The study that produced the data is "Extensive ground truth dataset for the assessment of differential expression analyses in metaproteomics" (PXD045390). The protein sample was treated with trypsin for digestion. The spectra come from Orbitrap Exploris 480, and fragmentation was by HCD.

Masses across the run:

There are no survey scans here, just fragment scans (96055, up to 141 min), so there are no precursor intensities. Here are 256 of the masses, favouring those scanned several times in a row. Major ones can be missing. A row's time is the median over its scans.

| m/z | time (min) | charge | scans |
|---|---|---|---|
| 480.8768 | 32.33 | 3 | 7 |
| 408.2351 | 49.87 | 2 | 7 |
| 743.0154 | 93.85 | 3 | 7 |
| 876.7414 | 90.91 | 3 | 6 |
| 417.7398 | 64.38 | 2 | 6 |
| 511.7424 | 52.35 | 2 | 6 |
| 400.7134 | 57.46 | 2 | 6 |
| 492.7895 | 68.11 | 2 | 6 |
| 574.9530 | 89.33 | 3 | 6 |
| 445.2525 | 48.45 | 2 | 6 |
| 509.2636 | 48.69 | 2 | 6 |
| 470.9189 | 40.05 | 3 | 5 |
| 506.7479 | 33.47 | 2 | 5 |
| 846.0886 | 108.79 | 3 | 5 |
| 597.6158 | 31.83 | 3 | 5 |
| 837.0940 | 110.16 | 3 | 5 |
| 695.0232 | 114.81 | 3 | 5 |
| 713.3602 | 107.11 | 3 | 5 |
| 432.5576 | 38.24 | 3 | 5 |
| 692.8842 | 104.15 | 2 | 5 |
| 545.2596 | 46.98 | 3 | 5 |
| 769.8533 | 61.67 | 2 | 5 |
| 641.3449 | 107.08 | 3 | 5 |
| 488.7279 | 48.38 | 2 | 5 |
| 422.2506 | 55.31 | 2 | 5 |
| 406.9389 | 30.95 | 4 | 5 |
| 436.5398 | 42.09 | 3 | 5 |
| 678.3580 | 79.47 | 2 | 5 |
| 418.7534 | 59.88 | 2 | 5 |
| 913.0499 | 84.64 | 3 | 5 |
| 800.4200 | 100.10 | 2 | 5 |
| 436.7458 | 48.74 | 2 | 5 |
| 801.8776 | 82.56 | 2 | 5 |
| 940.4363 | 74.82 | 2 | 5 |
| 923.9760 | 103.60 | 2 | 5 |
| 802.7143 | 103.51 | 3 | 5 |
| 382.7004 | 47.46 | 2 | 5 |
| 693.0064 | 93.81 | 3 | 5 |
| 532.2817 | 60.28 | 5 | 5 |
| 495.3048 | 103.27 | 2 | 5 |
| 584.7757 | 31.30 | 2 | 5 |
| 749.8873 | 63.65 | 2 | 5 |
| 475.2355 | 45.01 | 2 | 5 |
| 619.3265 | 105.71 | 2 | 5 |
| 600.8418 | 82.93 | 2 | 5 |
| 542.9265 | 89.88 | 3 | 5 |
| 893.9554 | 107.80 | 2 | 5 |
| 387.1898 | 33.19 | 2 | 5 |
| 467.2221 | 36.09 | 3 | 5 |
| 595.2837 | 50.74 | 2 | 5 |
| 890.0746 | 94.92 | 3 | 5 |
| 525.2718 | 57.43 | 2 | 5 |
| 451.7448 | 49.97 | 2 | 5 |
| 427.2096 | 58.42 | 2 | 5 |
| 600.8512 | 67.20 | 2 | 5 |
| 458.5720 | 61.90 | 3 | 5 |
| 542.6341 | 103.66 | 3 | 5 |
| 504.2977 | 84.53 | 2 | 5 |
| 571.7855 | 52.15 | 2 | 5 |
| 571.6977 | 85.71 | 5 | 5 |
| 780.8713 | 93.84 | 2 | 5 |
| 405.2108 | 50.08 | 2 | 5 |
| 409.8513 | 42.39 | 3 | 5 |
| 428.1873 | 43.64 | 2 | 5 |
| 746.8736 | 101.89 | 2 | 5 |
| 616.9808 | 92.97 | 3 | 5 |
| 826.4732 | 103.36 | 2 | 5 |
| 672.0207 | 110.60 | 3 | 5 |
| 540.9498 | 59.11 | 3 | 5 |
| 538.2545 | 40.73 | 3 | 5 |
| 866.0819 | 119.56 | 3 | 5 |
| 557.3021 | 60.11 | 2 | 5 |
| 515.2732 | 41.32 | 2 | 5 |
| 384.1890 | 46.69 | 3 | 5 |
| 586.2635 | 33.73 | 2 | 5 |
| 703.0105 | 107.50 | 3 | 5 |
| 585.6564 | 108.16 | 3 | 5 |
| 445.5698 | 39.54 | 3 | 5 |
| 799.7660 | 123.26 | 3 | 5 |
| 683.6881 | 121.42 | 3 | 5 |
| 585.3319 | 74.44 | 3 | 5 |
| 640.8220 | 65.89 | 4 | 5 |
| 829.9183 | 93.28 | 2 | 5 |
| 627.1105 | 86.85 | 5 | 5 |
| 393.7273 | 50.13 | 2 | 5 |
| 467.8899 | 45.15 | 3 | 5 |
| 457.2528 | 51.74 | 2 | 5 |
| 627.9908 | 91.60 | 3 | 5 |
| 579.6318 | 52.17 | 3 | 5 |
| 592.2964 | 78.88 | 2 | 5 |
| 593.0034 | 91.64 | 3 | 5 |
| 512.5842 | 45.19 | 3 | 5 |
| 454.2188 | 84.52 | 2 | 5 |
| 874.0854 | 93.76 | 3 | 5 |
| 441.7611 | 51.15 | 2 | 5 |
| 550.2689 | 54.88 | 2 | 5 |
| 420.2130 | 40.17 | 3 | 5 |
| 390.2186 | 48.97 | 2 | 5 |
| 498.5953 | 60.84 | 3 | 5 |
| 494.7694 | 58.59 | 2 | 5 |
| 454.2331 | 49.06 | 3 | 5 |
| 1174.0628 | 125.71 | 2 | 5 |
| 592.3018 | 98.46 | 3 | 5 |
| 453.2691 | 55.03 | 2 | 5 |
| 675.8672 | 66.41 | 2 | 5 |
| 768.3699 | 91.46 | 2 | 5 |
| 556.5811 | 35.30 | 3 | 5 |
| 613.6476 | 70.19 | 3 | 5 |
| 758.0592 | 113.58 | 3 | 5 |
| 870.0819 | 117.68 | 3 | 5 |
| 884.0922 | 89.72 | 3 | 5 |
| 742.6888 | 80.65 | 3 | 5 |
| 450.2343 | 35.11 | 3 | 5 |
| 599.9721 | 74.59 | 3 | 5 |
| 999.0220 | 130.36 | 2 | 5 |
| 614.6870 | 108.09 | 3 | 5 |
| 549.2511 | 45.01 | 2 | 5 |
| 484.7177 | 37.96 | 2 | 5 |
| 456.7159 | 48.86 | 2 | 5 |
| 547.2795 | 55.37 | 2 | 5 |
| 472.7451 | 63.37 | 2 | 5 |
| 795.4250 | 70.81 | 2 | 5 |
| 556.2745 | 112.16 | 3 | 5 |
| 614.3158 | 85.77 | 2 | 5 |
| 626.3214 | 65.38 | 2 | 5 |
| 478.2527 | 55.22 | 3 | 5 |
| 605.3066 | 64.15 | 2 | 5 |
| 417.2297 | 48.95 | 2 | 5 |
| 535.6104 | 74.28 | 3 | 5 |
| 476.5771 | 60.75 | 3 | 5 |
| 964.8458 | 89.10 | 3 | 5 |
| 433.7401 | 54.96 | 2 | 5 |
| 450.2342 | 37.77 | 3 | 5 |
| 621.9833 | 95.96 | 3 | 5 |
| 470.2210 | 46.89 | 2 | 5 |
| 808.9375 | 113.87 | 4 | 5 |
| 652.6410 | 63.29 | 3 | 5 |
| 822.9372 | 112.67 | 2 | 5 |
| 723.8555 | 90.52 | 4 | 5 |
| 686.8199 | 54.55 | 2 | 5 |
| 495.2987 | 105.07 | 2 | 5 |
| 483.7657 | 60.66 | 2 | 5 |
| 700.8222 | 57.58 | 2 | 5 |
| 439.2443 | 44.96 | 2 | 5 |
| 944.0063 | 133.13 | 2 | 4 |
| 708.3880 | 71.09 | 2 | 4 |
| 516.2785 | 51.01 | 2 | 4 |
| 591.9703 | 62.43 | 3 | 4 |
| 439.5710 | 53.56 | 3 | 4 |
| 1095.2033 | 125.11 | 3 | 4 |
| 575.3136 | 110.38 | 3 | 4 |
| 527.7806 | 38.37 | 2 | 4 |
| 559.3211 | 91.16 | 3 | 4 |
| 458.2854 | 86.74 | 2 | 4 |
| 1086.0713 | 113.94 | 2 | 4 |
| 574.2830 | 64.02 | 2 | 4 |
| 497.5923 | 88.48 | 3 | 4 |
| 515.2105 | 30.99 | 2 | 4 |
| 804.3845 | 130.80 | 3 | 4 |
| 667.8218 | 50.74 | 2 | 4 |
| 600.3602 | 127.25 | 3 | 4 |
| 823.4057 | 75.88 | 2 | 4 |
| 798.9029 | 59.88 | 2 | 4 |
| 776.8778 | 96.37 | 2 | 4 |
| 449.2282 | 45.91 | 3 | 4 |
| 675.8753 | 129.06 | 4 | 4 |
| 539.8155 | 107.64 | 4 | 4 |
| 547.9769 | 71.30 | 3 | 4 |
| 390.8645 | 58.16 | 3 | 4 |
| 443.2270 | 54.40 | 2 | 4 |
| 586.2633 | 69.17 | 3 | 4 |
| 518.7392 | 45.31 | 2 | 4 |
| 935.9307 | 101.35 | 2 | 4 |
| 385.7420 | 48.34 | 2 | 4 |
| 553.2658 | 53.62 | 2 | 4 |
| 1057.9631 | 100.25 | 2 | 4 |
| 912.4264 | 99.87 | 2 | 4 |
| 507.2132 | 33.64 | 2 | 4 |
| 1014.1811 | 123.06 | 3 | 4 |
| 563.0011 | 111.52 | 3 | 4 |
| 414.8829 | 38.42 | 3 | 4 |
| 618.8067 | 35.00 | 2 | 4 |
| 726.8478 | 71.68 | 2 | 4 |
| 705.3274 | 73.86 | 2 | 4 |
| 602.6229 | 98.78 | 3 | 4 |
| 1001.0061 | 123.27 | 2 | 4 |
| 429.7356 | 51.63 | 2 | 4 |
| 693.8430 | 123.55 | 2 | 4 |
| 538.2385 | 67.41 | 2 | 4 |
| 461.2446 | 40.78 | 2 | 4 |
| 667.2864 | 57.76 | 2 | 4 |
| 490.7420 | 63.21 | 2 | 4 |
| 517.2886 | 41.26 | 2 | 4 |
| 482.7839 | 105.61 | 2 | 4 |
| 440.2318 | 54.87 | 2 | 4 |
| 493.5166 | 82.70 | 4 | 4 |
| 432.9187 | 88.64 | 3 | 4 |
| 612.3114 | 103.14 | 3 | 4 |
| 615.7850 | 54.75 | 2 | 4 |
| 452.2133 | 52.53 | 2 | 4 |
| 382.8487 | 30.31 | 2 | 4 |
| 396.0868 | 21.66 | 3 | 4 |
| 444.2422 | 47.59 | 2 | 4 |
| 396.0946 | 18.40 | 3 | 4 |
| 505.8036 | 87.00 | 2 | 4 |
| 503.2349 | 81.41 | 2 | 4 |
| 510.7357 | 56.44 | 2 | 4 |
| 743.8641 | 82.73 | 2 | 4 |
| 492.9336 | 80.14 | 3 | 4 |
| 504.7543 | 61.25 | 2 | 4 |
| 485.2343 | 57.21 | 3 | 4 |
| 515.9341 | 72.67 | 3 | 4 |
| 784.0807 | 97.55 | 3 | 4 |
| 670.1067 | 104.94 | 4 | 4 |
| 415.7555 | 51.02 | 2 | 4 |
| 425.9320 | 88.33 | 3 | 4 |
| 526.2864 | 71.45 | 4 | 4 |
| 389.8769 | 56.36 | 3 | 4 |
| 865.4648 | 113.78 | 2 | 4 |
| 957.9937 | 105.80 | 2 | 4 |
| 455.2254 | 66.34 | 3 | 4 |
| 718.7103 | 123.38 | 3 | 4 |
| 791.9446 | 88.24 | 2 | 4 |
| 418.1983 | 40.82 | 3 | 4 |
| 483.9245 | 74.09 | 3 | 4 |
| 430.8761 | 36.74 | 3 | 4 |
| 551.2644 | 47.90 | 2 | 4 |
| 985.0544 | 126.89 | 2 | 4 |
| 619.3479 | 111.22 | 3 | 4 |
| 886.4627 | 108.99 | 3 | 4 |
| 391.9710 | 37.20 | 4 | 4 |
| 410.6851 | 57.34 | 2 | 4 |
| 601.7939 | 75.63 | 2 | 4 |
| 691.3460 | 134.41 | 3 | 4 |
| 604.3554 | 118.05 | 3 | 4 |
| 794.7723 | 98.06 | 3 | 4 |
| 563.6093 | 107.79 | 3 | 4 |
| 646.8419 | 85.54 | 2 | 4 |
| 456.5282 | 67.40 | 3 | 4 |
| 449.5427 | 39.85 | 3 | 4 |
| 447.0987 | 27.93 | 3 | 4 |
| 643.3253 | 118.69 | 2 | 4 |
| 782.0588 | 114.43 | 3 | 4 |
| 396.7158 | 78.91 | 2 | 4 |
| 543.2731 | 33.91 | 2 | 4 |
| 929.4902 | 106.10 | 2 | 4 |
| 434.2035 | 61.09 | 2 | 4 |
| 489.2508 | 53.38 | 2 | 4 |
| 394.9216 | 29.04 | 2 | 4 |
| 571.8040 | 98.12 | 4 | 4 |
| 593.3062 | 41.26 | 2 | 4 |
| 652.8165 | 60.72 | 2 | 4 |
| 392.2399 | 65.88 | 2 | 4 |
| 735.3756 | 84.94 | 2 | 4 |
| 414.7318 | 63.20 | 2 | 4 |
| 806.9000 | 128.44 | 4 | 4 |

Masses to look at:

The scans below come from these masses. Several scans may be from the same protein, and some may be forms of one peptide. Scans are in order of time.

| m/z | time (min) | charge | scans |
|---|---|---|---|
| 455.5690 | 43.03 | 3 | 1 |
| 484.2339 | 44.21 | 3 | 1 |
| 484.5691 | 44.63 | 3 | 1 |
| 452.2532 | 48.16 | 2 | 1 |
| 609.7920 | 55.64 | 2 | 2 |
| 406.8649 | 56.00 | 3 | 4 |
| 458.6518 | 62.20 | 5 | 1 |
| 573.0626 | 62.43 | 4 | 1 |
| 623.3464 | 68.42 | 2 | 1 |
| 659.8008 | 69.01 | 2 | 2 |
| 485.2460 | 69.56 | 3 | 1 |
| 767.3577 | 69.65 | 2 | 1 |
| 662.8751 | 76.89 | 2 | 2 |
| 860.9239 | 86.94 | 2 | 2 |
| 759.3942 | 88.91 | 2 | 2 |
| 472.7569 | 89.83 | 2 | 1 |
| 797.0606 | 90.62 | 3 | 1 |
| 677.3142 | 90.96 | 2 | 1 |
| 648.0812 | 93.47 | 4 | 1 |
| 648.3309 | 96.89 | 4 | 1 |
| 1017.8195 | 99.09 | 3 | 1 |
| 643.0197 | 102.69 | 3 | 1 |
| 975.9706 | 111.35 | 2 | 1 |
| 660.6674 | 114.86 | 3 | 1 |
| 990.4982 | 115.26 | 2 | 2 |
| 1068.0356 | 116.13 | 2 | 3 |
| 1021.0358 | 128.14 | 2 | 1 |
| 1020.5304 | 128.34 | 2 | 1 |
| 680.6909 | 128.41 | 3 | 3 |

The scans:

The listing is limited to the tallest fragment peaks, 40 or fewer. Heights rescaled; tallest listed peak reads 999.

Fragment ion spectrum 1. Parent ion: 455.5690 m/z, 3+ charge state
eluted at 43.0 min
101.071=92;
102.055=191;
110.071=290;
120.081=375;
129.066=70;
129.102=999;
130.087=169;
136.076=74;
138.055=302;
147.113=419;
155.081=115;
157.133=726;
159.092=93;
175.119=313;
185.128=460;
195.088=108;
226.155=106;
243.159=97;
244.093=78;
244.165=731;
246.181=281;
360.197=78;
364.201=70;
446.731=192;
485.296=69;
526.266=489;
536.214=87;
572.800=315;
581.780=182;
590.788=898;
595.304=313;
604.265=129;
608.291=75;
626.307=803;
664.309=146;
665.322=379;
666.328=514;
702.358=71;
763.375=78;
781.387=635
Explained peaks: 175.119 [y1 +R] | 526.266 [y9^2] | 590.788 [y10^2 +E] | 626.307 [y11^2 +A] | 185.128 [b2 +LA] | 702.358 [y6-17] | 581.780 [y10-18^2] | 157.133 [a2] | 101.071 [imm(Q)] | 102.055 [imm(E)] | 120.081 [imm(F)]
Best hit: LAEGFQTETGRR, very likely

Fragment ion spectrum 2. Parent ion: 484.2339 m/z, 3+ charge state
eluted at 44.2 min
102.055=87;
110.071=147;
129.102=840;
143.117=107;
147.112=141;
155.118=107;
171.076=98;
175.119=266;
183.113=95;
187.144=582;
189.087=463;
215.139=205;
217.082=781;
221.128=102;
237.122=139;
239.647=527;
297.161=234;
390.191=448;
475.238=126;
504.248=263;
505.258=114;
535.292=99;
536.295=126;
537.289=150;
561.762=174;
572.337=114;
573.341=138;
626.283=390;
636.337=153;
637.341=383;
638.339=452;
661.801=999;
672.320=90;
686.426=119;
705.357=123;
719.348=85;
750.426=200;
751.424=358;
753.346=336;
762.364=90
Explained peaks: 175.119 [y1 +R] | 239.647 [y3^2 +FR] | 297.161 [y4^2 +D] | 390.191 [y6^2 +AD] | 504.248 [y8^2 +LD] | 561.762 [y9^2 +D] | 626.283 [y10^2 +E] | 661.801 [y11^2 +A] | 672.320 [b6] | 183.113 [b2-17] | 102.055 [imm(E)]
Best hit: KAEDLDADDFRR, near certain

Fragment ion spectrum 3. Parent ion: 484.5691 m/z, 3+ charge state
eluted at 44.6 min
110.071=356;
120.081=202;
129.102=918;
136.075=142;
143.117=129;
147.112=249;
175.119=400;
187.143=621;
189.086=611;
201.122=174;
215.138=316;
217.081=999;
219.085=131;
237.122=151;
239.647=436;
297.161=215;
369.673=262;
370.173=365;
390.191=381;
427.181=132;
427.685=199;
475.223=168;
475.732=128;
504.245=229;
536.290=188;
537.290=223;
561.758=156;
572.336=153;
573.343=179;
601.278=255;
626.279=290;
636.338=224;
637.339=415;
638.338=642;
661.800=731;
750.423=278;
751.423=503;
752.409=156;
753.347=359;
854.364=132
Explained peaks: 175.119 [y1 +R] | 239.647 [y3^2 +FR] | 297.161 [y4^2 +D] | 390.191 [y6^2 +AD] | 504.245 [y8^2 +LD] | 561.758 [y9^2 +D] | 626.279 [y10^2 +E] | 661.800 [y11^2 +A] | 427.181 [b4-17] | 120.081 [imm(F)]
Best hit: KAEDLDADDFRR as its M+1 isotope, near certain

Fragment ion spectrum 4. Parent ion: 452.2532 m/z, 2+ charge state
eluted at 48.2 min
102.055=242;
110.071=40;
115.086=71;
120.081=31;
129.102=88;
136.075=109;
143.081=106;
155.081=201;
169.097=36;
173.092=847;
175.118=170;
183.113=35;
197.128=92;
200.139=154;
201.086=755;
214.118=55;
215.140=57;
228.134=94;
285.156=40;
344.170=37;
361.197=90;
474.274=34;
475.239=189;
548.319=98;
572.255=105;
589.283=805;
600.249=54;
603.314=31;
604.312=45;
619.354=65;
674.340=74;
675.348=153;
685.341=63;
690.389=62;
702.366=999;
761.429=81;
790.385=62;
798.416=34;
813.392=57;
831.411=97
Explained peaks: 175.118 [y1 +R] | 548.319 [y4 +PLY] | 619.354 [y5 +A] | 690.389 [y6 +A] | 761.429 [y7 +A] | 143.081 [b2 +AA] | 214.118 [b3 +A] | 285.156 [b4 +A] | 115.086 [a2] | 136.075 [imm(Y)]
Best hit: AAAAAPLYR, likely

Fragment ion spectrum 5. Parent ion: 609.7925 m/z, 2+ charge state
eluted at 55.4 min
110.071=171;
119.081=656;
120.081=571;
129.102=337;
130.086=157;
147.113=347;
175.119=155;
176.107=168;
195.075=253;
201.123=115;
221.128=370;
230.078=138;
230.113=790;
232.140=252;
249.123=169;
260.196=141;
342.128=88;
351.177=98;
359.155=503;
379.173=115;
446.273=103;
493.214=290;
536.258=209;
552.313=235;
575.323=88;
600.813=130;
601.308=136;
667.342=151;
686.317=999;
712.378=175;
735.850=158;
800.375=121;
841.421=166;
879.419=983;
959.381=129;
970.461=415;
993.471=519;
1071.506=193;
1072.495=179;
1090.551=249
Explained peaks: 147.113 [y1 +K] | 260.196 [y2 +L] | 446.273 [y3 +W] | 575.323 [y4 +E] | 712.378 [y5 +H] | 841.421 [y6 +E] | 970.461 [y7 +E] | 1071.506 [y8 +T] | 536.258 [y8^2] | 249.123 [b2 +FT] | 959.381 [b7] | 129.102 [y1-18] | 130.086 [y1-17] | 221.128 [a2] | 110.071 [imm(H)] | 120.081 [imm(F)]
Best hit: FTEEHEWLK, near certain
Likely also present: TQEVPSGHNPDDYITR, 3+, precursor 610.29. Ions: 175.119 [y1] | 230.113 [b2] | 359.155 [b3] | 552.313 [y4] | 667.342 [y5] | 879.419 [y7]

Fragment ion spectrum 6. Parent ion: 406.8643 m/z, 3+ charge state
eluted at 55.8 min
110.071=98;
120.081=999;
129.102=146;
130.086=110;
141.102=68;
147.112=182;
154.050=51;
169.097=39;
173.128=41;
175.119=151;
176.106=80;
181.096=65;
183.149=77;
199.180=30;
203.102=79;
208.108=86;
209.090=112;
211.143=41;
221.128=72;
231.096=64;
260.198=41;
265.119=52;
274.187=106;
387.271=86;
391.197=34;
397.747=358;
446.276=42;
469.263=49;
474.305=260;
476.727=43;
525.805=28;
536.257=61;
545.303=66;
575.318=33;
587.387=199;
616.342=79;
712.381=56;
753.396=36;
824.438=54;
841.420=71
Same neutral mass as scan 5, at another charge and at about the same time. The peaks in common include scan 5's y1, y2, y3, y4, y5, y6 and y8^2.
Explained peaks: 147.112 [y1 +K] | 260.198 [y2 +L] | 446.276 [y3 +W] | 575.318 [y4 +E] | 712.381 [y5 +H] | 841.420 [y6 +E] | 536.257 [y8^2 +TE] | 129.102 [y1-18] | 130.086 [y1-17] | 476.727 [y7-18^2] | 221.128 [a2] | 203.102 [int(TE-28)] | 231.096 [int(TE)] | 110.071 [imm(H)] | 120.081 [imm(F)]
Best hit: FTEEHEWLK, near certain

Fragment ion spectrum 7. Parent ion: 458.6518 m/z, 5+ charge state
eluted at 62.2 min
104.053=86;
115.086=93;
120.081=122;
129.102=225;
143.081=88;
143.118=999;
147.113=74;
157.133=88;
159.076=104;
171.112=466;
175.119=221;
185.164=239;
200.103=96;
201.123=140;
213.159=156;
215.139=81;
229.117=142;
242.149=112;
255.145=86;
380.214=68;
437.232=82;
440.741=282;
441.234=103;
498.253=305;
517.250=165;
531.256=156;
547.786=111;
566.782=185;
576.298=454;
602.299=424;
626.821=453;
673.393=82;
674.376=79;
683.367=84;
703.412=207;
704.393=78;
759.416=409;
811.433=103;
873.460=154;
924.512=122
Explained peaks: 175.119 [y1 +R] | 440.741 [y7^2] | 498.253 [y8^2 +D] | 547.786 [y9^2 +V] | 576.298 [y10^2 +G] | 626.821 [y11^2 +T] | 683.367 [y12^2 +I] | 229.117 [b2 +ID] | 924.512 [b10] | 201.123 [a2] | 242.149 [int(GIA)]
Best hit: IDASKPGIAAITGVDSRPEHVR, very likely

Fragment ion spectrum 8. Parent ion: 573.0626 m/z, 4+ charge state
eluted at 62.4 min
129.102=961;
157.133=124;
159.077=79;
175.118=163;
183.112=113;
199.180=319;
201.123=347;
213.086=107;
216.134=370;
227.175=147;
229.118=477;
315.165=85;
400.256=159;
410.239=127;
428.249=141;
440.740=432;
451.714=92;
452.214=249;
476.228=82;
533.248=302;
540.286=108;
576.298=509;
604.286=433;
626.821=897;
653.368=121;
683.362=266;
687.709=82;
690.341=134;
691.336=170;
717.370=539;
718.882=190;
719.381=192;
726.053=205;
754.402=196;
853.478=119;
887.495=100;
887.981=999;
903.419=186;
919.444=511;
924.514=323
Same neutral mass as scan 7, at another charge and at about the same time. Recurring here: that scan's b2, b10, y1, y7^2, y10^2, y11^2 and y12^2.
Explained peaks: 175.118 [y1 +R] | 540.286 [y4 +EHV] | 440.740 [y7^2 +SRP] | 576.298 [y10^2 +GVD] | 626.821 [y11^2 +T] | 683.362 [y12^2 +I] | 718.882 [y13^2 +A] | 754.402 [y14^2 +A] | 887.981 [y17^2 +PGI] | 687.709 [y20^3 +ASK] | 726.053 [y21^3 +D] | 229.118 [b2 +ID] | 853.478 [b9] | 924.514 [b10 +A] | 201.123 [a2] | 159.077 [int(AS)] | 216.134 [int(SK)] | 410.239 [int(PGIAA)] | 719.381 [y13^2 13C]
Best hit: IDASKPGIAAITGVDSRPEHVR, near certain

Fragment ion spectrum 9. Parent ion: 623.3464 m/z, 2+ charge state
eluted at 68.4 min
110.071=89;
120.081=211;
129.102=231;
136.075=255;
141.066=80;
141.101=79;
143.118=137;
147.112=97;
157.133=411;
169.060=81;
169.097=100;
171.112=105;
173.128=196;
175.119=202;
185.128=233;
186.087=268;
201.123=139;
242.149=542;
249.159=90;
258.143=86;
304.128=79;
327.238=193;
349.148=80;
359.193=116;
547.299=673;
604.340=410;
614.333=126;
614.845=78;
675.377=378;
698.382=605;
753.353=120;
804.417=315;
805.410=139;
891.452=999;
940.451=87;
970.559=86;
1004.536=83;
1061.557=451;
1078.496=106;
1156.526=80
Explained peaks: 175.119 [y1 +R] | 604.340 [y6] | 675.377 [y7 +A] | 804.417 [y8 +E] | 891.452 [y9 +S] | 1004.536 [y10 +L] | 1061.557 [y11 +G] | 185.128 [b2 +AL] | 242.149 [b3 +G] | 157.133 [a2] | 614.333 [prec-18^2] | 143.118 [int(LG-28)] | 171.112 [int(LG)] | 173.128 [int(LS-28)] | 201.123 [int(LS)] | 258.143 [int(GLS)]
Best hit: ALGLSEAGSATIR, near certain

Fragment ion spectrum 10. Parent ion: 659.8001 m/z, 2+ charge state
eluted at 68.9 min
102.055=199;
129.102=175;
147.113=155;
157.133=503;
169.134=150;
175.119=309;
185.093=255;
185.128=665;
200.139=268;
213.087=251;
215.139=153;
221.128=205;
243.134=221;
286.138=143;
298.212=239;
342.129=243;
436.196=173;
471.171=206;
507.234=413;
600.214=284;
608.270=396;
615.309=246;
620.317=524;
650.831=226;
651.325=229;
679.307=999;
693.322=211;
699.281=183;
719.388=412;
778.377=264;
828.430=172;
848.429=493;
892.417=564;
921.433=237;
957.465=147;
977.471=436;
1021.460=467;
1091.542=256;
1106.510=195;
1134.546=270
Explained peaks: 175.119 [y1 +R] | 436.196 [y3 +TC(+57.02)] | 507.234 [y4 +A] | 620.317 [y5 +L] | 719.388 [y6 +V] | 848.429 [y7 +E] | 977.471 [y8 +E] | 1106.510 [y9 +E] | 213.087 [b2 +DP] | 342.129 [b3 +E] | 471.171 [b4 +E] | 600.214 [b5 +E] | 699.281 [b6 +V] | 185.093 [a2] | 102.055 [imm(E)]
Best hit: DPEEEVLATC(+57.02)R, near certain
Likely also present: ALLENVAGEM(+15.99)GAK, 2+, precursor 659.84. Ions: 147.113 [y1] | 185.128 [b2] | 298.212 [b3] | 608.270 [y6] | 679.307 [y7] | 778.377 [y8] | 892.417 [y9] | 1021.460 [y10] | 1134.546 [y11]

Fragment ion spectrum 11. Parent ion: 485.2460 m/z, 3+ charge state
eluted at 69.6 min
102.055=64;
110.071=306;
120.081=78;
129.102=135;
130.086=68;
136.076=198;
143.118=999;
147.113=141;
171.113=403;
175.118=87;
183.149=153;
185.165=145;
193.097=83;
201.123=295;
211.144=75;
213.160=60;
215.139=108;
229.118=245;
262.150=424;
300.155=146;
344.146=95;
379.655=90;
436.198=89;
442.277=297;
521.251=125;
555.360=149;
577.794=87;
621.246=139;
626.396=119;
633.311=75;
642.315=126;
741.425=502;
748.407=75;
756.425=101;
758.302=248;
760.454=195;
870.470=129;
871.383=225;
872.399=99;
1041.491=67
Explained peaks: 175.118 [y1 +R] | 262.150 [y2 +S] | 621.246 [y5 +DED] | 758.302 [y6 +H] | 379.655 [y6^2] | 871.383 [y7 +L] | 436.198 [y7^2] | 1041.491 [y9 +GI] | 521.251 [y9^2] | 577.794 [y10^2 +L] | 642.315 [y11^2 +E] | 171.113 [b2 +AV] | 300.155 [b3 +E] | 633.311 [y11-18^2] | 143.118 [a2] | 102.055 [imm(E)] | 110.071 [imm(H)]
Best hit: AVELGILHDEDSR, near certain
Likely also present: VEDALGLPR, 2+, precursor 485.27. Ions: 229.118 [b2] | 344.146 [b3] | 442.277 [y4] | 555.360 [y5] | 626.396 [y6] | 741.425 [y7] | 870.470 [y8]

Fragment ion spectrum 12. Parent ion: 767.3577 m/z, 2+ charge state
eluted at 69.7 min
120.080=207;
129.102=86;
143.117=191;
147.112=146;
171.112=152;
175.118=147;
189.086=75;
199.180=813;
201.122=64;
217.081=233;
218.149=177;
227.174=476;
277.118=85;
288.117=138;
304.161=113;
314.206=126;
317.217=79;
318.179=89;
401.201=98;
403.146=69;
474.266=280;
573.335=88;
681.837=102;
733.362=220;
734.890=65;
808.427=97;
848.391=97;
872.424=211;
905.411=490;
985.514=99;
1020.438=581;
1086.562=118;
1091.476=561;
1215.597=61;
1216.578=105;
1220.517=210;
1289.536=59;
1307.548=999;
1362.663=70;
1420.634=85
Explained peaks: 175.118 [y1 +R] | 304.161 [y2 +E] | 474.266 [y4 +GI] | 573.335 [y5 +V] | 733.362 [y6 +C(+57.02)] | 848.391 [y7 +D] | 905.411 [y8 +G] | 1020.438 [y9 +D] | 1091.476 [y10 +A] | 1220.517 [y11 +E] | 1307.548 [y12 +S] | 1420.634 [y13 +L] | 227.174 [b2 +IL] | 314.206 [b3 +S] | 1289.536 [y12-18] | 199.180 [a2] | 189.086 [int(SE-28)] | 201.122 [int(LS)] | 217.081 [int(SE)] | 288.117 [int(SEA)] | 401.201 [int(LSEA)] | 403.146 [int(SEAD)]
Best hit: ILSEADGDC(+57.02)VGIER, very likely
Likely also present: AVFETLGM(+15.99)HDVVAK, 2+, precursor 766.89. Ions: 147.112 [y1] | 171.112 [b2] | 218.149 [y2] | 317.217 [y3] | 318.179 [b3] | 872.424 [y8] | 985.514 [y9] | 1086.562 [y10] | 1215.597 [y11] | 1362.663 [y12]

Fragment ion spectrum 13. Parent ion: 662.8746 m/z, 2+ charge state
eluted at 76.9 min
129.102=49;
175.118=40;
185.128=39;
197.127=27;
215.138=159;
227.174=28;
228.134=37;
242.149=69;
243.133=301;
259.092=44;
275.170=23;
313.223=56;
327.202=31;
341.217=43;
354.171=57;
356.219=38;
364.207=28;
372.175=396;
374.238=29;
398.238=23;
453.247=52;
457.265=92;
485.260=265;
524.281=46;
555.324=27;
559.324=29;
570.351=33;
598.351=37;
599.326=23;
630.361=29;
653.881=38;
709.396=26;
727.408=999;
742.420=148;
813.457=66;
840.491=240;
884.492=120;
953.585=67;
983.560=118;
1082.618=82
Explained peaks: 275.170 [y3 +AGK] | 374.238 [y4 +V] | 559.324 [y6 +GQ] | 630.361 [y7 +A] | 727.408 [y8 +P] | 364.207 [y8^2] | 840.491 [y9 +I] | 953.585 [y10 +I] | 1082.618 [y11 +E] | 243.133 [b2 +LE] | 372.175 [b3 +E] | 485.260 [b4 +I] | 129.102 [y1-18] | 215.138 [a2] | 457.265 [a4] | 227.174 [int(II)] | 228.134 [int(QV)] | 259.092 [int(EE)] | 356.219 [int(EII)] | 453.247 [int(PAGQV)] | 524.281 [int(PAGQVA)]
Best hit: LEEIIPAGQVAGK, near certain

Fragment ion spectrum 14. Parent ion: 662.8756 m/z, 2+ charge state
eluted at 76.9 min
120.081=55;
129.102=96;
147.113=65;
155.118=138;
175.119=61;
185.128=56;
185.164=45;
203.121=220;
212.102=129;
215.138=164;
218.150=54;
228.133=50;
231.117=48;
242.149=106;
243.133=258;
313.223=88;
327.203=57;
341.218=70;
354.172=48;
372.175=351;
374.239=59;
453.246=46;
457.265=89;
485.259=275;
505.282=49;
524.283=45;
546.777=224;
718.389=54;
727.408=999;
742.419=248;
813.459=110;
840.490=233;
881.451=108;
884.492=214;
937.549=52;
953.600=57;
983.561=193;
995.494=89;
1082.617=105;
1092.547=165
The same precursor as scan 13 and at about the same time. Recurring here: that scan's b2, b3, b4, y4, y8, y9 and y11.
Explained peaks: 147.113 [y1 +K] | 374.239 [y4 +VAG] | 727.408 [y8] | 840.490 [y9 +I] | 1082.617 [y11 +EI] | 243.133 [b2 +LE] | 372.175 [b3 +E] | 485.259 [b4 +I] | 129.102 [y1-18] | 215.138 [a2] | 457.265 [a4] | 228.133 [int(QV)] | 453.246 [int(PAGQV)] | 524.283 [int(PAGQVA)]
Best hit: LEEIIPAGQVAGK, near certain
Likely also present: VMPNYNVMGVAK, 2+, precursor 661.83. Ions: 218.150 [y2] | 231.117 [b2] | 505.282 [y5] | 718.389 [y7] | 881.451 [y8] | 995.494 [y9] | 1092.547 [y10]

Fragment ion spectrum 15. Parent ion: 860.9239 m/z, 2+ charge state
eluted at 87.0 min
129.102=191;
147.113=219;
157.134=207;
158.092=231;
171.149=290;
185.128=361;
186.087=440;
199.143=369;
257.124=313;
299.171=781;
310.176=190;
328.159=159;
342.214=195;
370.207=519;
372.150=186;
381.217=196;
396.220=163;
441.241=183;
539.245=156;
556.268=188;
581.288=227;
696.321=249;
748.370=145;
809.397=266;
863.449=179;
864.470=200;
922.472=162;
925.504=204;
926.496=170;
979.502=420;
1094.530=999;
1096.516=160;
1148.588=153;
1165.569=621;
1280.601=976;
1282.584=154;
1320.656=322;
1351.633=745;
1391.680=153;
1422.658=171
Explained peaks: 147.113 [y1 +K] | 310.176 [y2 +Y] | 381.217 [y3 +A] | 581.288 [y5 +EA] | 696.321 [y6 +D] | 809.397 [y7 +L] | 922.472 [y8 +L] | 979.502 [y9 +G] | 1094.530 [y10 +D] | 1165.569 [y11 +A] | 1280.601 [y12 +D] | 1351.633 [y13 +A] | 1422.658 [y14 +A] | 185.128 [b2 +LA] | 299.171 [b3 +N] | 370.207 [b4 +A] | 441.241 [b5 +A] | 556.268 [b6 +D] | 129.102 [y1-18] | 539.245 [b6-17] | 157.134 [a2] | 342.214 [a4] | 158.092 [int(AN-28)] | 186.087 [int(AN)] | 257.124 [int(ANA)] | 328.159 [int(ANAA)] | 372.150 [int(NAAD)]
Best hit: LANAADADGLLDEAAYK, near certain

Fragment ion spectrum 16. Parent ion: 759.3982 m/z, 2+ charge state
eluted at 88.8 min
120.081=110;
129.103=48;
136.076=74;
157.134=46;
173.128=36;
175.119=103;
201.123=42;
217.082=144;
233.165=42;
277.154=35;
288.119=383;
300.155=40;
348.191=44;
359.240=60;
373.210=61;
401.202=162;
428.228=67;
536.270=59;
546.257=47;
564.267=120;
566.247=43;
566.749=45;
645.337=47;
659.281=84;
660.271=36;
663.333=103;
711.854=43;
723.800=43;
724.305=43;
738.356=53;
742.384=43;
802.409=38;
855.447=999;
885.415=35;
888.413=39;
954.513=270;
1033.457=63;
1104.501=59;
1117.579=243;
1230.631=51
Explained peaks: 175.119 [y1 +R] | 359.240 [y3 +AI] | 855.447 [y7] | 428.228 [y7^2] | 954.513 [y8 +V] | 1117.579 [y9 +Y] | 217.082 [b2 +TD] | 288.119 [b3 +A] | 401.202 [b4 +L] | 564.267 [b5 +Y] | 663.333 [b6 +V] | 546.257 [b5-18] | 373.210 [a4] | 536.270 [a5] | 277.154 [int(LY)] | 300.155 [int(DAL)] | 348.191 [int(ALY)] | 120.081 [imm(F)] | 136.076 [imm(Y)]
Best hit: TDALYVPFHDAIR, very likely

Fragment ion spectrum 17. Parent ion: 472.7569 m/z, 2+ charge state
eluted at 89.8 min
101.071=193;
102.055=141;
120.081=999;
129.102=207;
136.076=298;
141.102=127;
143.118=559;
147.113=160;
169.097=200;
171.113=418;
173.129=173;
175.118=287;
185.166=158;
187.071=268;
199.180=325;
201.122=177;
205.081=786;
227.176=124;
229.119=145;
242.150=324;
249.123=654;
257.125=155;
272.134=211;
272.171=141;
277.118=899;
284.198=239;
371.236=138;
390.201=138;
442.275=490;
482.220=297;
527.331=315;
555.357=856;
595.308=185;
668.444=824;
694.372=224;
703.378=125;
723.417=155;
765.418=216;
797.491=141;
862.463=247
Explained peaks: 205.081 [y2 +DA] | 171.113 [b2 +GL] | 284.198 [b3 +L] | 187.071 [y2-18] | 723.417 [b7-17] | 143.118 [a2] | 101.071 [imm(Q)]
Best hit: GLLQQSLDA, very likely

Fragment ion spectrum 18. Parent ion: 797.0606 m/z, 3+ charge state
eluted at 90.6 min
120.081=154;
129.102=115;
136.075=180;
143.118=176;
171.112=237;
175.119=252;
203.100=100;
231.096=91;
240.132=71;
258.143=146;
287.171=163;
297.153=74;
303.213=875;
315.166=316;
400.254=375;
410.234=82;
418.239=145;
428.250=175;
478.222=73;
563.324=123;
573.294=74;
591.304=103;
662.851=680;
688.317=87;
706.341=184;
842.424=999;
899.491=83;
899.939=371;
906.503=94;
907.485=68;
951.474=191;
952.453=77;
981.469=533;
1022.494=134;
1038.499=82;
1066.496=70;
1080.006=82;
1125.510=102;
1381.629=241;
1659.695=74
Explained peaks: 175.119 [y1 +R] | 303.213 [y2 +K] | 418.239 [y3 +D] | 662.851 [y12^2] | 842.424 [y15^2 +PFD] | 899.939 [y16^2 +D] | 981.469 [y17^2 +Y] | 171.112 [b2 +LG] | 258.143 [b3 +S] | 315.166 [b4 +G] | 428.250 [b5 +L] | 706.341 [b7 +YD] | 240.132 [b3-18] | 297.153 [b4-18] | 410.234 [b5-18] | 143.118 [a2] | 287.171 [a4] | 400.254 [a5] | 120.081 [imm(F)] | 136.075 [imm(Y)]
Best hit: LGSGLYDPFDPAAADRPLDDKR, near certain

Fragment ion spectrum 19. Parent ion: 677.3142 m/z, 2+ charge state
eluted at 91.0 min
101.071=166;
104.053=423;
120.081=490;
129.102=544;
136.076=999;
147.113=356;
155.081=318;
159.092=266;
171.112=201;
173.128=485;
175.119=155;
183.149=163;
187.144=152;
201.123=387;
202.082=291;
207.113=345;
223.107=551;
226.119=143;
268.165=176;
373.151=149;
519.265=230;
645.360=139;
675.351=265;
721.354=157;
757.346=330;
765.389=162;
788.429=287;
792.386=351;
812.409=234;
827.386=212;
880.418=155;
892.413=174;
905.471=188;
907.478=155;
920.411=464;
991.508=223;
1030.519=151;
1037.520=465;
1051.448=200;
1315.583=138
Explained peaks: 147.113 [y1 +K] | 812.409 [y7] | 1037.520 [y9 +PQ] | 519.265 [y9^2] | 202.082 [b2 +NS] | 129.102 [y1-18] | 101.071 [imm(Q)] | 120.081 [imm(F)] | 159.092 [imm(W)]
Best hit: NSDPQGAGWFFK, likely

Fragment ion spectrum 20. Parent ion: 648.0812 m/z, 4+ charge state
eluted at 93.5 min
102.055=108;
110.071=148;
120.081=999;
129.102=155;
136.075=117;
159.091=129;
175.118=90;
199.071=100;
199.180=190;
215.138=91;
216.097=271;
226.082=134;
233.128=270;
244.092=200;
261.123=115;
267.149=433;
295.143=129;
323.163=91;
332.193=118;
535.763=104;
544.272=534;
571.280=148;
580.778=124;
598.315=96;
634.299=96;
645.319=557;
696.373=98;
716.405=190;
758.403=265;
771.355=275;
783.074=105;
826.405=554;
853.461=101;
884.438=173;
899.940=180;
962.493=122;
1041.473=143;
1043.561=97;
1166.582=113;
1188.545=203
Explained peaks: 175.118 [y1 +R] | 716.405 [y7] | 853.461 [y8 +H] | 1043.561 [y20^2] | 244.092 [b2 +NE] | 226.082 [b2-18] | 216.097 [a2] | 102.055 [imm(E)] | 110.071 [imm(H)] | 136.075 [imm(Y)]
Best hit: NEPYGPEDGVTHTLILHGLSNGLR, toss-up

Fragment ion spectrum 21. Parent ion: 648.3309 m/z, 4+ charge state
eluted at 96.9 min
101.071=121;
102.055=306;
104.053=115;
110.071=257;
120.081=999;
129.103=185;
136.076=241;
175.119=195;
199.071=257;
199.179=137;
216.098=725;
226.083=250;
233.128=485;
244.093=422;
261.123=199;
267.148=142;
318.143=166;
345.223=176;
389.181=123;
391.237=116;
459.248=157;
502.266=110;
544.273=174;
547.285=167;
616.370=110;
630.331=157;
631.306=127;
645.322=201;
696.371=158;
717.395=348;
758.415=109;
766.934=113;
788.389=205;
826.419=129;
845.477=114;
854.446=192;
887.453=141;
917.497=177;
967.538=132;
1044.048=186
Explained peaks: 175.119 [y1 +R] | 345.223 [y3 +GL] | 547.285 [y5 +SN(+0.98)] | 717.395 [y7 +GL] | 854.446 [y8 +H] | 967.538 [y9 +L] | 766.934 [y14^2] | 1044.048 [y20^2] | 696.371 [y20^3] | 244.093 [b2 +NE] | 758.415 [y14-17^2] | 226.083 [b2-18] | 216.098 [a2] | 233.128 [int(PY-28)] | 261.123 [int(PY)] | 318.143 [int(PYG)] | 102.055 [imm(E)] | 110.071 [imm(H)] | 136.076 [imm(Y)]
Best hit: NEPYGPEDGVTHTLILHGLSN(+0.98)GLR, very likely

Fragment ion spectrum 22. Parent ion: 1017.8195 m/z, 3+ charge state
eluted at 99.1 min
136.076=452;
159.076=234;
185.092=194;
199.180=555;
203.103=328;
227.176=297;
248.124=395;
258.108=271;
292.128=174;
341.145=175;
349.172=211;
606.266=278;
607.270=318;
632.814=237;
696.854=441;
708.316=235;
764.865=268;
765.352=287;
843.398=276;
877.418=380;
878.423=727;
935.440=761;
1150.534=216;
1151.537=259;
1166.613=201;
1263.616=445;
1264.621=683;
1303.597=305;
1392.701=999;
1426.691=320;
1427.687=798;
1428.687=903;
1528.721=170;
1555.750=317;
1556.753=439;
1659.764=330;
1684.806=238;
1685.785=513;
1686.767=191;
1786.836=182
Explained peaks: 1166.613 [y11] | 1392.701 [y13 +PE] | 696.854 [y13^2] | 227.176 [b2 +LI] | 935.440 [b7] | 1528.721 [b14] | 764.865 [b14^2] | 1659.764 [b15 +M] | 199.180 [a2] | 136.076 [imm(Y)]
Best hit: LIYDC(+57.02)NRPPSSPGAMPETSEIYAIAGNK, toss-up

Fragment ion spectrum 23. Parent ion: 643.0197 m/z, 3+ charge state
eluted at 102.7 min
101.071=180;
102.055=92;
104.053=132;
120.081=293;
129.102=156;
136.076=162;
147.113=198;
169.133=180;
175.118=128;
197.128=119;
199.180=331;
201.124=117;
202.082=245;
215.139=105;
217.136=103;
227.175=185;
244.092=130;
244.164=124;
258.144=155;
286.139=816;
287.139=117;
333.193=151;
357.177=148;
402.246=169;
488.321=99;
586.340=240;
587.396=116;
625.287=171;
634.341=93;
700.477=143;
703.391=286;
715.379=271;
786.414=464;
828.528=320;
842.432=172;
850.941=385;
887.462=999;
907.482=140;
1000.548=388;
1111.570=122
Explained peaks: 175.118 [y1 +R] | 402.246 [y4 +GVA] | 703.391 [y7 +GMI] | 850.941 [y16^2] | 907.482 [y17^2 +L] | 227.175 [b2 +IL] | 1111.570 [b10] | 842.432 [y16-17^2] | 199.180 [a2] | 357.177 [int(LQD)] | 101.071 [imm(Q)] | 104.053 [imm(M)]
Best hit: ILQDADRLDAIGMIGVAR, very likely

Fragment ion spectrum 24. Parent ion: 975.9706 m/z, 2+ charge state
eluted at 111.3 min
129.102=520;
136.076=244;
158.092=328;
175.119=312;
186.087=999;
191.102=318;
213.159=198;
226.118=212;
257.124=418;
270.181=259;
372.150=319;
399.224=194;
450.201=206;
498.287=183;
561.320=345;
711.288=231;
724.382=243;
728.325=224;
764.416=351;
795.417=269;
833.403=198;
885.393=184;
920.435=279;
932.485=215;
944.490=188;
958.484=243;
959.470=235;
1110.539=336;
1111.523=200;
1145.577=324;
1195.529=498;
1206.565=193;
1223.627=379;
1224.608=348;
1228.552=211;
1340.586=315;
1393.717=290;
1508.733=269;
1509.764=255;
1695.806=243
Explained peaks: 191.102 [y2 +TA] | 561.320 [y5 +KEL] | 724.382 [y6 +Y] | 795.417 [y7 +A] | 1110.539 [y10 +DEA] | 1223.627 [y11 +L] | 1393.717 [y13 +GL] | 1508.733 [y14 +D] | 186.087 [b2 +NA] | 257.124 [b3 +A] | 372.150 [b4 +D] | 728.325 [b8] | 1206.565 [y11-17] | 711.288 [b8-17] | 158.092 [a2] | 399.224 [int(DGLL)] | 136.076 [imm(Y)]
Best hit: NAADADGLLDEAAYKELTA, near certain

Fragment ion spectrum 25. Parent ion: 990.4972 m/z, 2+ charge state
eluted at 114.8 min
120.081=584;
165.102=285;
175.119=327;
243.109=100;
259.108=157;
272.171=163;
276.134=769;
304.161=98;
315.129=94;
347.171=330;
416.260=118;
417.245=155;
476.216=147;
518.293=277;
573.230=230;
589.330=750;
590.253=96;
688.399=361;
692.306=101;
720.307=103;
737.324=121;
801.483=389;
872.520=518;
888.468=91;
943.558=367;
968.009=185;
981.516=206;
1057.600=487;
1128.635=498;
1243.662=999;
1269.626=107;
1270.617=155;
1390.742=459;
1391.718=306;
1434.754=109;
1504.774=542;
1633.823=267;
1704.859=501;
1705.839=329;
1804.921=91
Explained peaks: 175.119 [y1 +R] | 304.161 [y2 +E] | 417.245 [y3 +L] | 518.293 [y4 +T] | 589.330 [y5 +A] | 688.399 [y6 +V] | 801.483 [y7 +L] | 872.520 [y8 +A] | 943.558 [y9 +A] | 1057.600 [y10 +N] | 1128.635 [y11 +A] | 1243.662 [y12 +D] | 1390.742 [y13 +F] | 1504.774 [y14 +N] | 1633.823 [y15 +E] | 1704.859 [y16 +A] | 276.134 [b2 +FQ] | 347.171 [b3 +A] | 476.216 [b4 +E] | 590.253 [b5 +N] | 737.324 [b6 +F] | 259.108 [b2-17] | 573.230 [b5-17] | 315.129 [int(AEN)] | 120.081 [imm(F)]
Best hit: FQAENFDANAALVATLER, near certain

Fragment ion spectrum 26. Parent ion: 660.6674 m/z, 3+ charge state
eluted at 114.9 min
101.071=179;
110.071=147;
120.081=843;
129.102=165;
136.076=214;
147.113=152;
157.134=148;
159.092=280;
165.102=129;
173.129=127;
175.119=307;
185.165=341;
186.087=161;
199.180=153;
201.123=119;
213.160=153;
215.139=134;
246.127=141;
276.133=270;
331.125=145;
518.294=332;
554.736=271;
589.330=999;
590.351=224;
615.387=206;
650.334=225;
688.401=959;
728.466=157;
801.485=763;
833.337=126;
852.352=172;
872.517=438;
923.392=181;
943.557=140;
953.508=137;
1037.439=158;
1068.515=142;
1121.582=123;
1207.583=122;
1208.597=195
Same neutral mass as scan 25, at another charge and at about the same time. The peaks in common include that scan's b2, y1, y4, y5, y6, y7, y8 and y9.
Explained peaks: 175.119 [y1 +R] | 518.294 [y4 +TLE] | 589.330 [y5 +A] | 688.401 [y6 +V] | 801.485 [y7 +L] | 872.517 [y8 +A] | 943.557 [y9 +A] | 276.133 [b2 +FQ] | 852.352 [b7] | 923.392 [b8 +A] | 1037.439 [b9 +N] | 185.165 [int(LV-28)] | 186.087 [int(AN)] | 213.160 [int(LV)] | 215.139 [int(TL)] | 101.071 [imm(Q)] | 120.081 [imm(F)]
Best hit: FQAENFDANAALVATLER, near certain

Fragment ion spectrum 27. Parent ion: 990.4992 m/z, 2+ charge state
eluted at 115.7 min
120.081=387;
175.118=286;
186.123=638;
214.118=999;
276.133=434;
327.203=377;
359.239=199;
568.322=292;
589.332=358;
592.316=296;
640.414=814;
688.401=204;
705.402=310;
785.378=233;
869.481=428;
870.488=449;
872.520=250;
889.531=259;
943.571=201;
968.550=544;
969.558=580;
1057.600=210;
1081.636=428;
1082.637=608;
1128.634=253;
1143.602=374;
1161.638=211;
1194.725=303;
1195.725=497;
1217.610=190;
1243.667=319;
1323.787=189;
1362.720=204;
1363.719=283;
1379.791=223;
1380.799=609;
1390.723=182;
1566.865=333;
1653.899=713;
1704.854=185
The same neutral mass as scan 26, at another charge. Shared peaks include scan 26's b2, y1, y5, y6, y8 and y9.
Explained peaks: 175.118 [y1 +R] | 589.332 [y5] | 688.401 [y6 +V] | 872.520 [y8 +AL] | 943.571 [y9 +A] | 1057.600 [y10 +N] | 1128.634 [y11 +A] | 1243.667 [y12 +D] | 1390.723 [y13 +F] | 1704.854 [y16 +AEN] | 276.133 [b2 +FQ] | 120.081 [imm(F)]
Best hit: FQAENFDANAALVATLER, near certain
Likely also present: NVISGEGGALLVNDPALALR, 2+, precursor 990.05. Ions: 214.118 [b2] | 327.203 [b3] | 359.239 [y3] | 640.414 [y6] | 785.378 [b9] | 869.481 [y8] | 968.550 [y9] | 1081.636 [y10] | 1194.725 [y11] | 1379.791 [y14]

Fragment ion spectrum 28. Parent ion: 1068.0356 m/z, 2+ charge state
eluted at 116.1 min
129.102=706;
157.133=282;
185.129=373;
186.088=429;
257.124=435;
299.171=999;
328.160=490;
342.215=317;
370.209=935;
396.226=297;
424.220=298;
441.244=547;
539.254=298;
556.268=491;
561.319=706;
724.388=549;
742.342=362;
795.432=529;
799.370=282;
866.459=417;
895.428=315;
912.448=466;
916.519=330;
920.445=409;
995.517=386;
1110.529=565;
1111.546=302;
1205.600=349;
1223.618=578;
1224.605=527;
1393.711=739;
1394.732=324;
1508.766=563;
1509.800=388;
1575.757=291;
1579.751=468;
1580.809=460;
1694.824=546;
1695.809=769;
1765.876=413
Compared with scan 24, the neutral mass is about 184.13 Da heavier. Shared peaks include that scan's y5, y6, y7, y10, y11, y13 and y14. Moved by the same mass: scan 24's b2 to 370.209 (b4 here), b3 to 441.244 (b5 here), b4 to 556.268 (b6 here), b8 to 912.448 (b10 here).
Explained peaks: 561.319 [y5] | 724.388 [y6 +Y] | 795.432 [y7 +A] | 866.459 [y8 +A] | 995.517 [y9 +E] | 1110.529 [y10 +D] | 1223.618 [y11 +L] | 1393.711 [y13 +GL] | 1508.766 [y14 +D] | 1694.824 [y16 +DA] | 1765.876 [y17 +A] | 185.129 [b2 +LA] | 299.171 [b3 +N] | 370.209 [b4 +A] | 441.244 [b5 +A] | 556.268 [b6 +D] | 742.342 [b8 +AD] | 799.370 [b9 +G] | 912.448 [b10 +L] | 1205.600 [y11-18] | 424.220 [b5-17] | 539.254 [b6-17] | 895.428 [b10-17] | 157.133 [a2] | 342.215 [a4] | 186.088 [int(AN)] | 257.124 [int(ANA)] | 328.160 [int(ANAA)]
Best hit: LANAADADGLLDEAAYKELTA, very likely

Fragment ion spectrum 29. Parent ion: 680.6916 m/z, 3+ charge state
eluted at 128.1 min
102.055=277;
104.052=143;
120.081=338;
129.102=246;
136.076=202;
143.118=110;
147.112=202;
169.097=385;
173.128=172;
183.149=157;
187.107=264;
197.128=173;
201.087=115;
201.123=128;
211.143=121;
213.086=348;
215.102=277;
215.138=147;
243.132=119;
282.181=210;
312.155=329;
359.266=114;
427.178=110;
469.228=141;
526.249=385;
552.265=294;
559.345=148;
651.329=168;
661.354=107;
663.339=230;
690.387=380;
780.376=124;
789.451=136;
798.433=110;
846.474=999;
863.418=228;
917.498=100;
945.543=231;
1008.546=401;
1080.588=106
Explained peaks: 147.112 [y1 +K] | 359.266 [y3 +LV] | 559.345 [y5 +AE] | 690.387 [y6 +M] | 789.451 [y7 +V] | 846.474 [y8 +G] | 945.543 [y9 +V] | 215.102 [b2 +VD] | 312.155 [b3 +P] | 427.178 [b4 +D] | 526.249 [b5 +V] | 129.102 [y1-18] | 798.433 [y15-18^2] | 187.107 [a2] | 173.128 [int(TV-28)] | 183.149 [int(PI-28)] | 197.128 [int(VP)] | 201.087 [int(AE)] | 201.123 [int(TV)] | 211.143 [int(PI)] | 213.086 [int(DP)] | 215.138 [int(IE-28)] | 243.132 [int(IE)] | 469.228 [int(PIEE)] | 651.329 [int(PDVPIE)] | 102.055 [imm(E)] | 104.052 [imm(M)]
Best hit: VDPDVPIEETVGVMAELVK, near certain

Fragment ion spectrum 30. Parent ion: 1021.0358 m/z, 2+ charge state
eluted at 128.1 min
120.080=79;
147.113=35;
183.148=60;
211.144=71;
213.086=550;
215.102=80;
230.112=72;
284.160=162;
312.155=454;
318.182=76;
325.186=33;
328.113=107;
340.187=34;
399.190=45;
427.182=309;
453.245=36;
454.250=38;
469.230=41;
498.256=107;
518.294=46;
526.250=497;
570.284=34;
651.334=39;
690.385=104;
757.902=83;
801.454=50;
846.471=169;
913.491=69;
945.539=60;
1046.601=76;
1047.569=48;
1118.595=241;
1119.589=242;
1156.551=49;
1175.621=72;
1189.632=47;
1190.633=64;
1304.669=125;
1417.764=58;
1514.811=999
Explained peaks: 147.113 [y1 +K] | 690.385 [y6] | 846.471 [y8 +GV] | 945.539 [y9 +V] | 1046.601 [y10 +T] | 1175.621 [y11 +E] | 1304.669 [y12 +E] | 1417.764 [y13 +I] | 1514.811 [y14 +P] | 757.902 [y14^2] | 913.491 [y17^2 +PDV] | 215.102 [b2 +VD] | 312.155 [b3 +P] | 427.182 [b4 +D] | 526.250 [b5 +V] | 284.160 [a3] | 399.190 [a4] | 498.256 [a5] | 183.148 [int(PI-28)] | 211.144 [int(PI)] | 213.086 [int(DP)] | 328.113 [int(DPD)] | 340.187 [int(PIE)] | 469.230 [int(PIEE)] | 651.334 [int(PDVPIE)]
Best hit: VDPDVPIEETVGVMAELVK as its M+1 isotope, near certain

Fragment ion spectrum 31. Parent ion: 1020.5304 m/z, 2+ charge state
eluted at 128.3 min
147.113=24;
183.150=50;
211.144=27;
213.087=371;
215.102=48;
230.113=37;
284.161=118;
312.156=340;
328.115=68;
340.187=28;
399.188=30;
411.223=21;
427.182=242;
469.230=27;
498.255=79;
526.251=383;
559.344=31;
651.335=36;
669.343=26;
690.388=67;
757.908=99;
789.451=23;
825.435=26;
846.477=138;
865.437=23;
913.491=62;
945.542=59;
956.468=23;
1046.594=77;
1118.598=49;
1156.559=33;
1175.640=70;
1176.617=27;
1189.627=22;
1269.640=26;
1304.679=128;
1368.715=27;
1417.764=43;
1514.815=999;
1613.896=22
Same neutral mass as scan 29, at another charge and at about the same time. The peaks in common include that scan's b4, b5, y1, y5, y6, y7, y8 and y9.
Explained peaks: 147.113 [y1 +K] | 559.344 [y5] | 690.388 [y6 +M] | 789.451 [y7 +V] | 846.477 [y8 +G] | 945.542 [y9 +V] | 1046.594 [y10 +T] | 1175.640 [y11 +E] | 1304.679 [y12 +E] | 1417.764 [y13 +I] | 1514.815 [y14 +P] | 757.908 [y14^2] | 1613.896 [y15 +V] | 913.491 [y17^2 +PD] | 215.102 [b2 +VD] | 312.156 [b3 +P] | 427.182 [b4 +D] | 526.251 [b5 +V] | 865.437 [b8 +PIE] | 284.161 [a3] | 399.188 [a4] | 498.255 [a5] | 183.150 [int(PI-28)] | 211.144 [int(PI)] | 213.087 [int(DP)] | 328.115 [int(DPD)] | 340.187 [int(PIE)] | 469.230 [int(PIEE)] | 651.335 [int(PDVPIE)] | 669.343 [int(PIEETV)]
Best hit: VDPDVPIEETVGVMAELVK, near certain

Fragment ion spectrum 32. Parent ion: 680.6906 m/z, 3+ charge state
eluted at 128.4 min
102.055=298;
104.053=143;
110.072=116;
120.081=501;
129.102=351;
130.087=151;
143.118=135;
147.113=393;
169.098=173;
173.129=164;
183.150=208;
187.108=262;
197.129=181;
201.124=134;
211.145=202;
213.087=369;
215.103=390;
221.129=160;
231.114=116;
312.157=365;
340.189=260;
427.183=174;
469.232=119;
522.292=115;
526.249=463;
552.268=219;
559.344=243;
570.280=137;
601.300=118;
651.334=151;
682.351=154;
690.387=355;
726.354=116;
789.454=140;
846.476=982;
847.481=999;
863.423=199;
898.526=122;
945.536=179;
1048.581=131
Same precursor as scan 29 and at about the same time. Shared peaks include scan 29's b4, b5, y1, y5, y6, y7, y8 and y9.
Explained peaks: 147.113 [y1 +K] | 559.344 [y5] | 690.387 [y6 +M] | 789.454 [y7 +V] | 846.476 [y8 +G] | 945.536 [y9 +V] | 215.103 [b2 +VD] | 312.157 [b3 +P] | 427.183 [b4 +D] | 526.249 [b5 +V] | 129.102 [y1-18] | 130.087 [y1-17] | 187.108 [a2] | 173.129 [int(TV-28)] | 183.150 [int(PI-28)] | 197.129 [int(VP)] | 201.124 [int(TV)] | 211.145 [int(PI)] | 213.087 [int(DP)] | 340.189 [int(PIE)] | 469.232 [int(PIEE)] | 522.292 [int(PDVPI)] | 570.280 [int(PIEET)] | 651.334 [int(PDVPIE)] | 102.055 [imm(E)] | 104.053 [imm(M)] | 847.481 [y8 13C]
Best hit: VDPDVPIEETVGVMAELVK, near certain

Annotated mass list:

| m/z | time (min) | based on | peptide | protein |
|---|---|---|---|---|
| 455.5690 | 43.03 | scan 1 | LAEGFQTETGRR | HD domain protein (Q1MJ47) |
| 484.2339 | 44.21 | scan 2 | KAEDLDADDFRR | Aldo-keto reductase/oxidoreductase (Q1MMP0) |
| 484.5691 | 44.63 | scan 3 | KAEDLDADDFRR as its M+1 isotope | Aldo-keto reductase/oxidoreductase (Q1MMP0) |
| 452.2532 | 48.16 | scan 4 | AAAAAPLYR (uncertain) | N-formylglutamate amidohydrolase family protein (Q1MDZ2), if the peptide is right |
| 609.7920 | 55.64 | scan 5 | FTEEHEWLK | gcvH |
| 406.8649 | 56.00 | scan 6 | FTEEHEWLK | gcvH |
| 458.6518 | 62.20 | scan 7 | IDASKPGIAAITGVDSRPEHVR | Aldo-keto reductase/oxidoreductase (Q1MMP0) |
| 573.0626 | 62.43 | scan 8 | IDASKPGIAAITGVDSRPEHVR | Aldo-keto reductase/oxidoreductase (Q1MMP0) |
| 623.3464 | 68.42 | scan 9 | ALGLSEAGSATIR | Aldo-keto reductase/oxidoreductase (Q1MMP0) |
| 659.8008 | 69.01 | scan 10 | DPEEEVLATC(+57.02)R | Aldo-keto reductase/oxidoreductase (Q1MMP0) |
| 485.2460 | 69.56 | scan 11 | AVELGILHDEDSR | N-formylglutamate amidohydrolase family protein (Q1MDZ2) |
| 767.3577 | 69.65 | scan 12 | ILSEADGDC(+57.02)VGIER | N-formylglutamate amidohydrolase family protein (Q1MDZ2) |
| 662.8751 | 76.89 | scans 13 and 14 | LEEIIPAGQVAGK | Aldo-keto reductase/oxidoreductase (Q1MMP0) |
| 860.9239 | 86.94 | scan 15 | LANAADADGLLDEAAYK | gcvH |
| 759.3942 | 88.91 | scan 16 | TDALYVPFHDAIR | N-formylglutamate amidohydrolase family protein (Q1MDZ2) |
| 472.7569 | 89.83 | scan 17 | GLLQQSLDA | N-formylglutamate amidohydrolase family protein (Q1MDZ2) |
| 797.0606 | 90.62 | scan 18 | LGSGLYDPFDPAAADRPLDDKR | HD domain protein (Q1MJ47) |
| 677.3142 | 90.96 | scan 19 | NSDPQGAGWFFK (uncertain) | gcvH, if the peptide is right |
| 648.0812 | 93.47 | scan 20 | NEPYGPEDGVTHTLILHGLSNGLR (uncertain) | N-formylglutamate amidohydrolase family protein (Q1MDZ2), if the peptide is right |
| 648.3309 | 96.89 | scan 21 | NEPYGPEDGVTHTLILHGLSN(+0.98)GLR | N-formylglutamate amidohydrolase family protein (Q1MDZ2) |
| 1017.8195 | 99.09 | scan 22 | LIYDC(+57.02)NRPPSSPGAMPETSEIYAIAGNK (uncertain) | N-formylglutamate amidohydrolase family protein (Q1MDZ2), if the peptide is right |
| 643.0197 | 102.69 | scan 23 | ILQDADRLDAIGMIGVAR | HD domain protein (Q1MJ47) |
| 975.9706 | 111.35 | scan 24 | NAADADGLLDEAAYKELTA | gcvH |
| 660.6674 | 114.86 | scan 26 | FQAENFDANAALVATLER | Aldo-keto reductase/oxidoreductase (Q1MMP0) |
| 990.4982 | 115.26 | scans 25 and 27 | FQAENFDANAALVATLER | Aldo-keto reductase/oxidoreductase (Q1MMP0) |
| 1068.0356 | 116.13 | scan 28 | LANAADADGLLDEAAYKELTA | gcvH |
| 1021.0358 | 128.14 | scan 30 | VDPDVPIEETVGVMAELVK as its M+1 isotope | Aldo-keto reductase/oxidoreductase (Q1MMP0) |
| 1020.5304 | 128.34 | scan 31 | VDPDVPIEETVGVMAELVK | Aldo-keto reductase/oxidoreductase (Q1MMP0) |
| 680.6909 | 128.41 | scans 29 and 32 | VDPDVPIEETVGVMAELVK | Aldo-keto reductase/oxidoreductase (Q1MMP0) |

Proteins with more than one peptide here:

- Scans 1, 18 and 23: 3 peptides of HD domain protein (RL1518, Q1MJ47, Rhizobium johnstonii). These scans cover residues 129-146, 154-175 and 188-199 of its 219 residues.
- Scans 2, 3, 7, 8, 9, 10, 13, 14, 25, 26, 27, 29, 30, 31 and 32: 7 peptides of Aldo-keto reductase/oxidoreductase (RL0272, Q1MMP0, Rhizobium johnstonii). These scans cover residues 85-106, 129-147, 153-165, 186-196, 219-230, 235-252 and 307-319 of its 331 residues.
- Scans 5, 6, 15, 24 and 28: 4 peptides of Glycine cleavage system H protein (gcvH, A0A4R0BR04, Rhizobium leguminosarum). These scans cover residues 4-12 and 100-120 of its 120 residues. Scan 19 may belong here too.
- Scans 11, 12, 16, 17 and 21: 5 peptides of N-formylglutamate amidohydrolase family protein (RL3348, Q1MDZ2, Rhizobium johnstonii). These scans cover residues 7-20, 123-135, 166-178, 198-221 and 247-255 of its 255 residues. Scans 4, 20 and 22 may belong here too.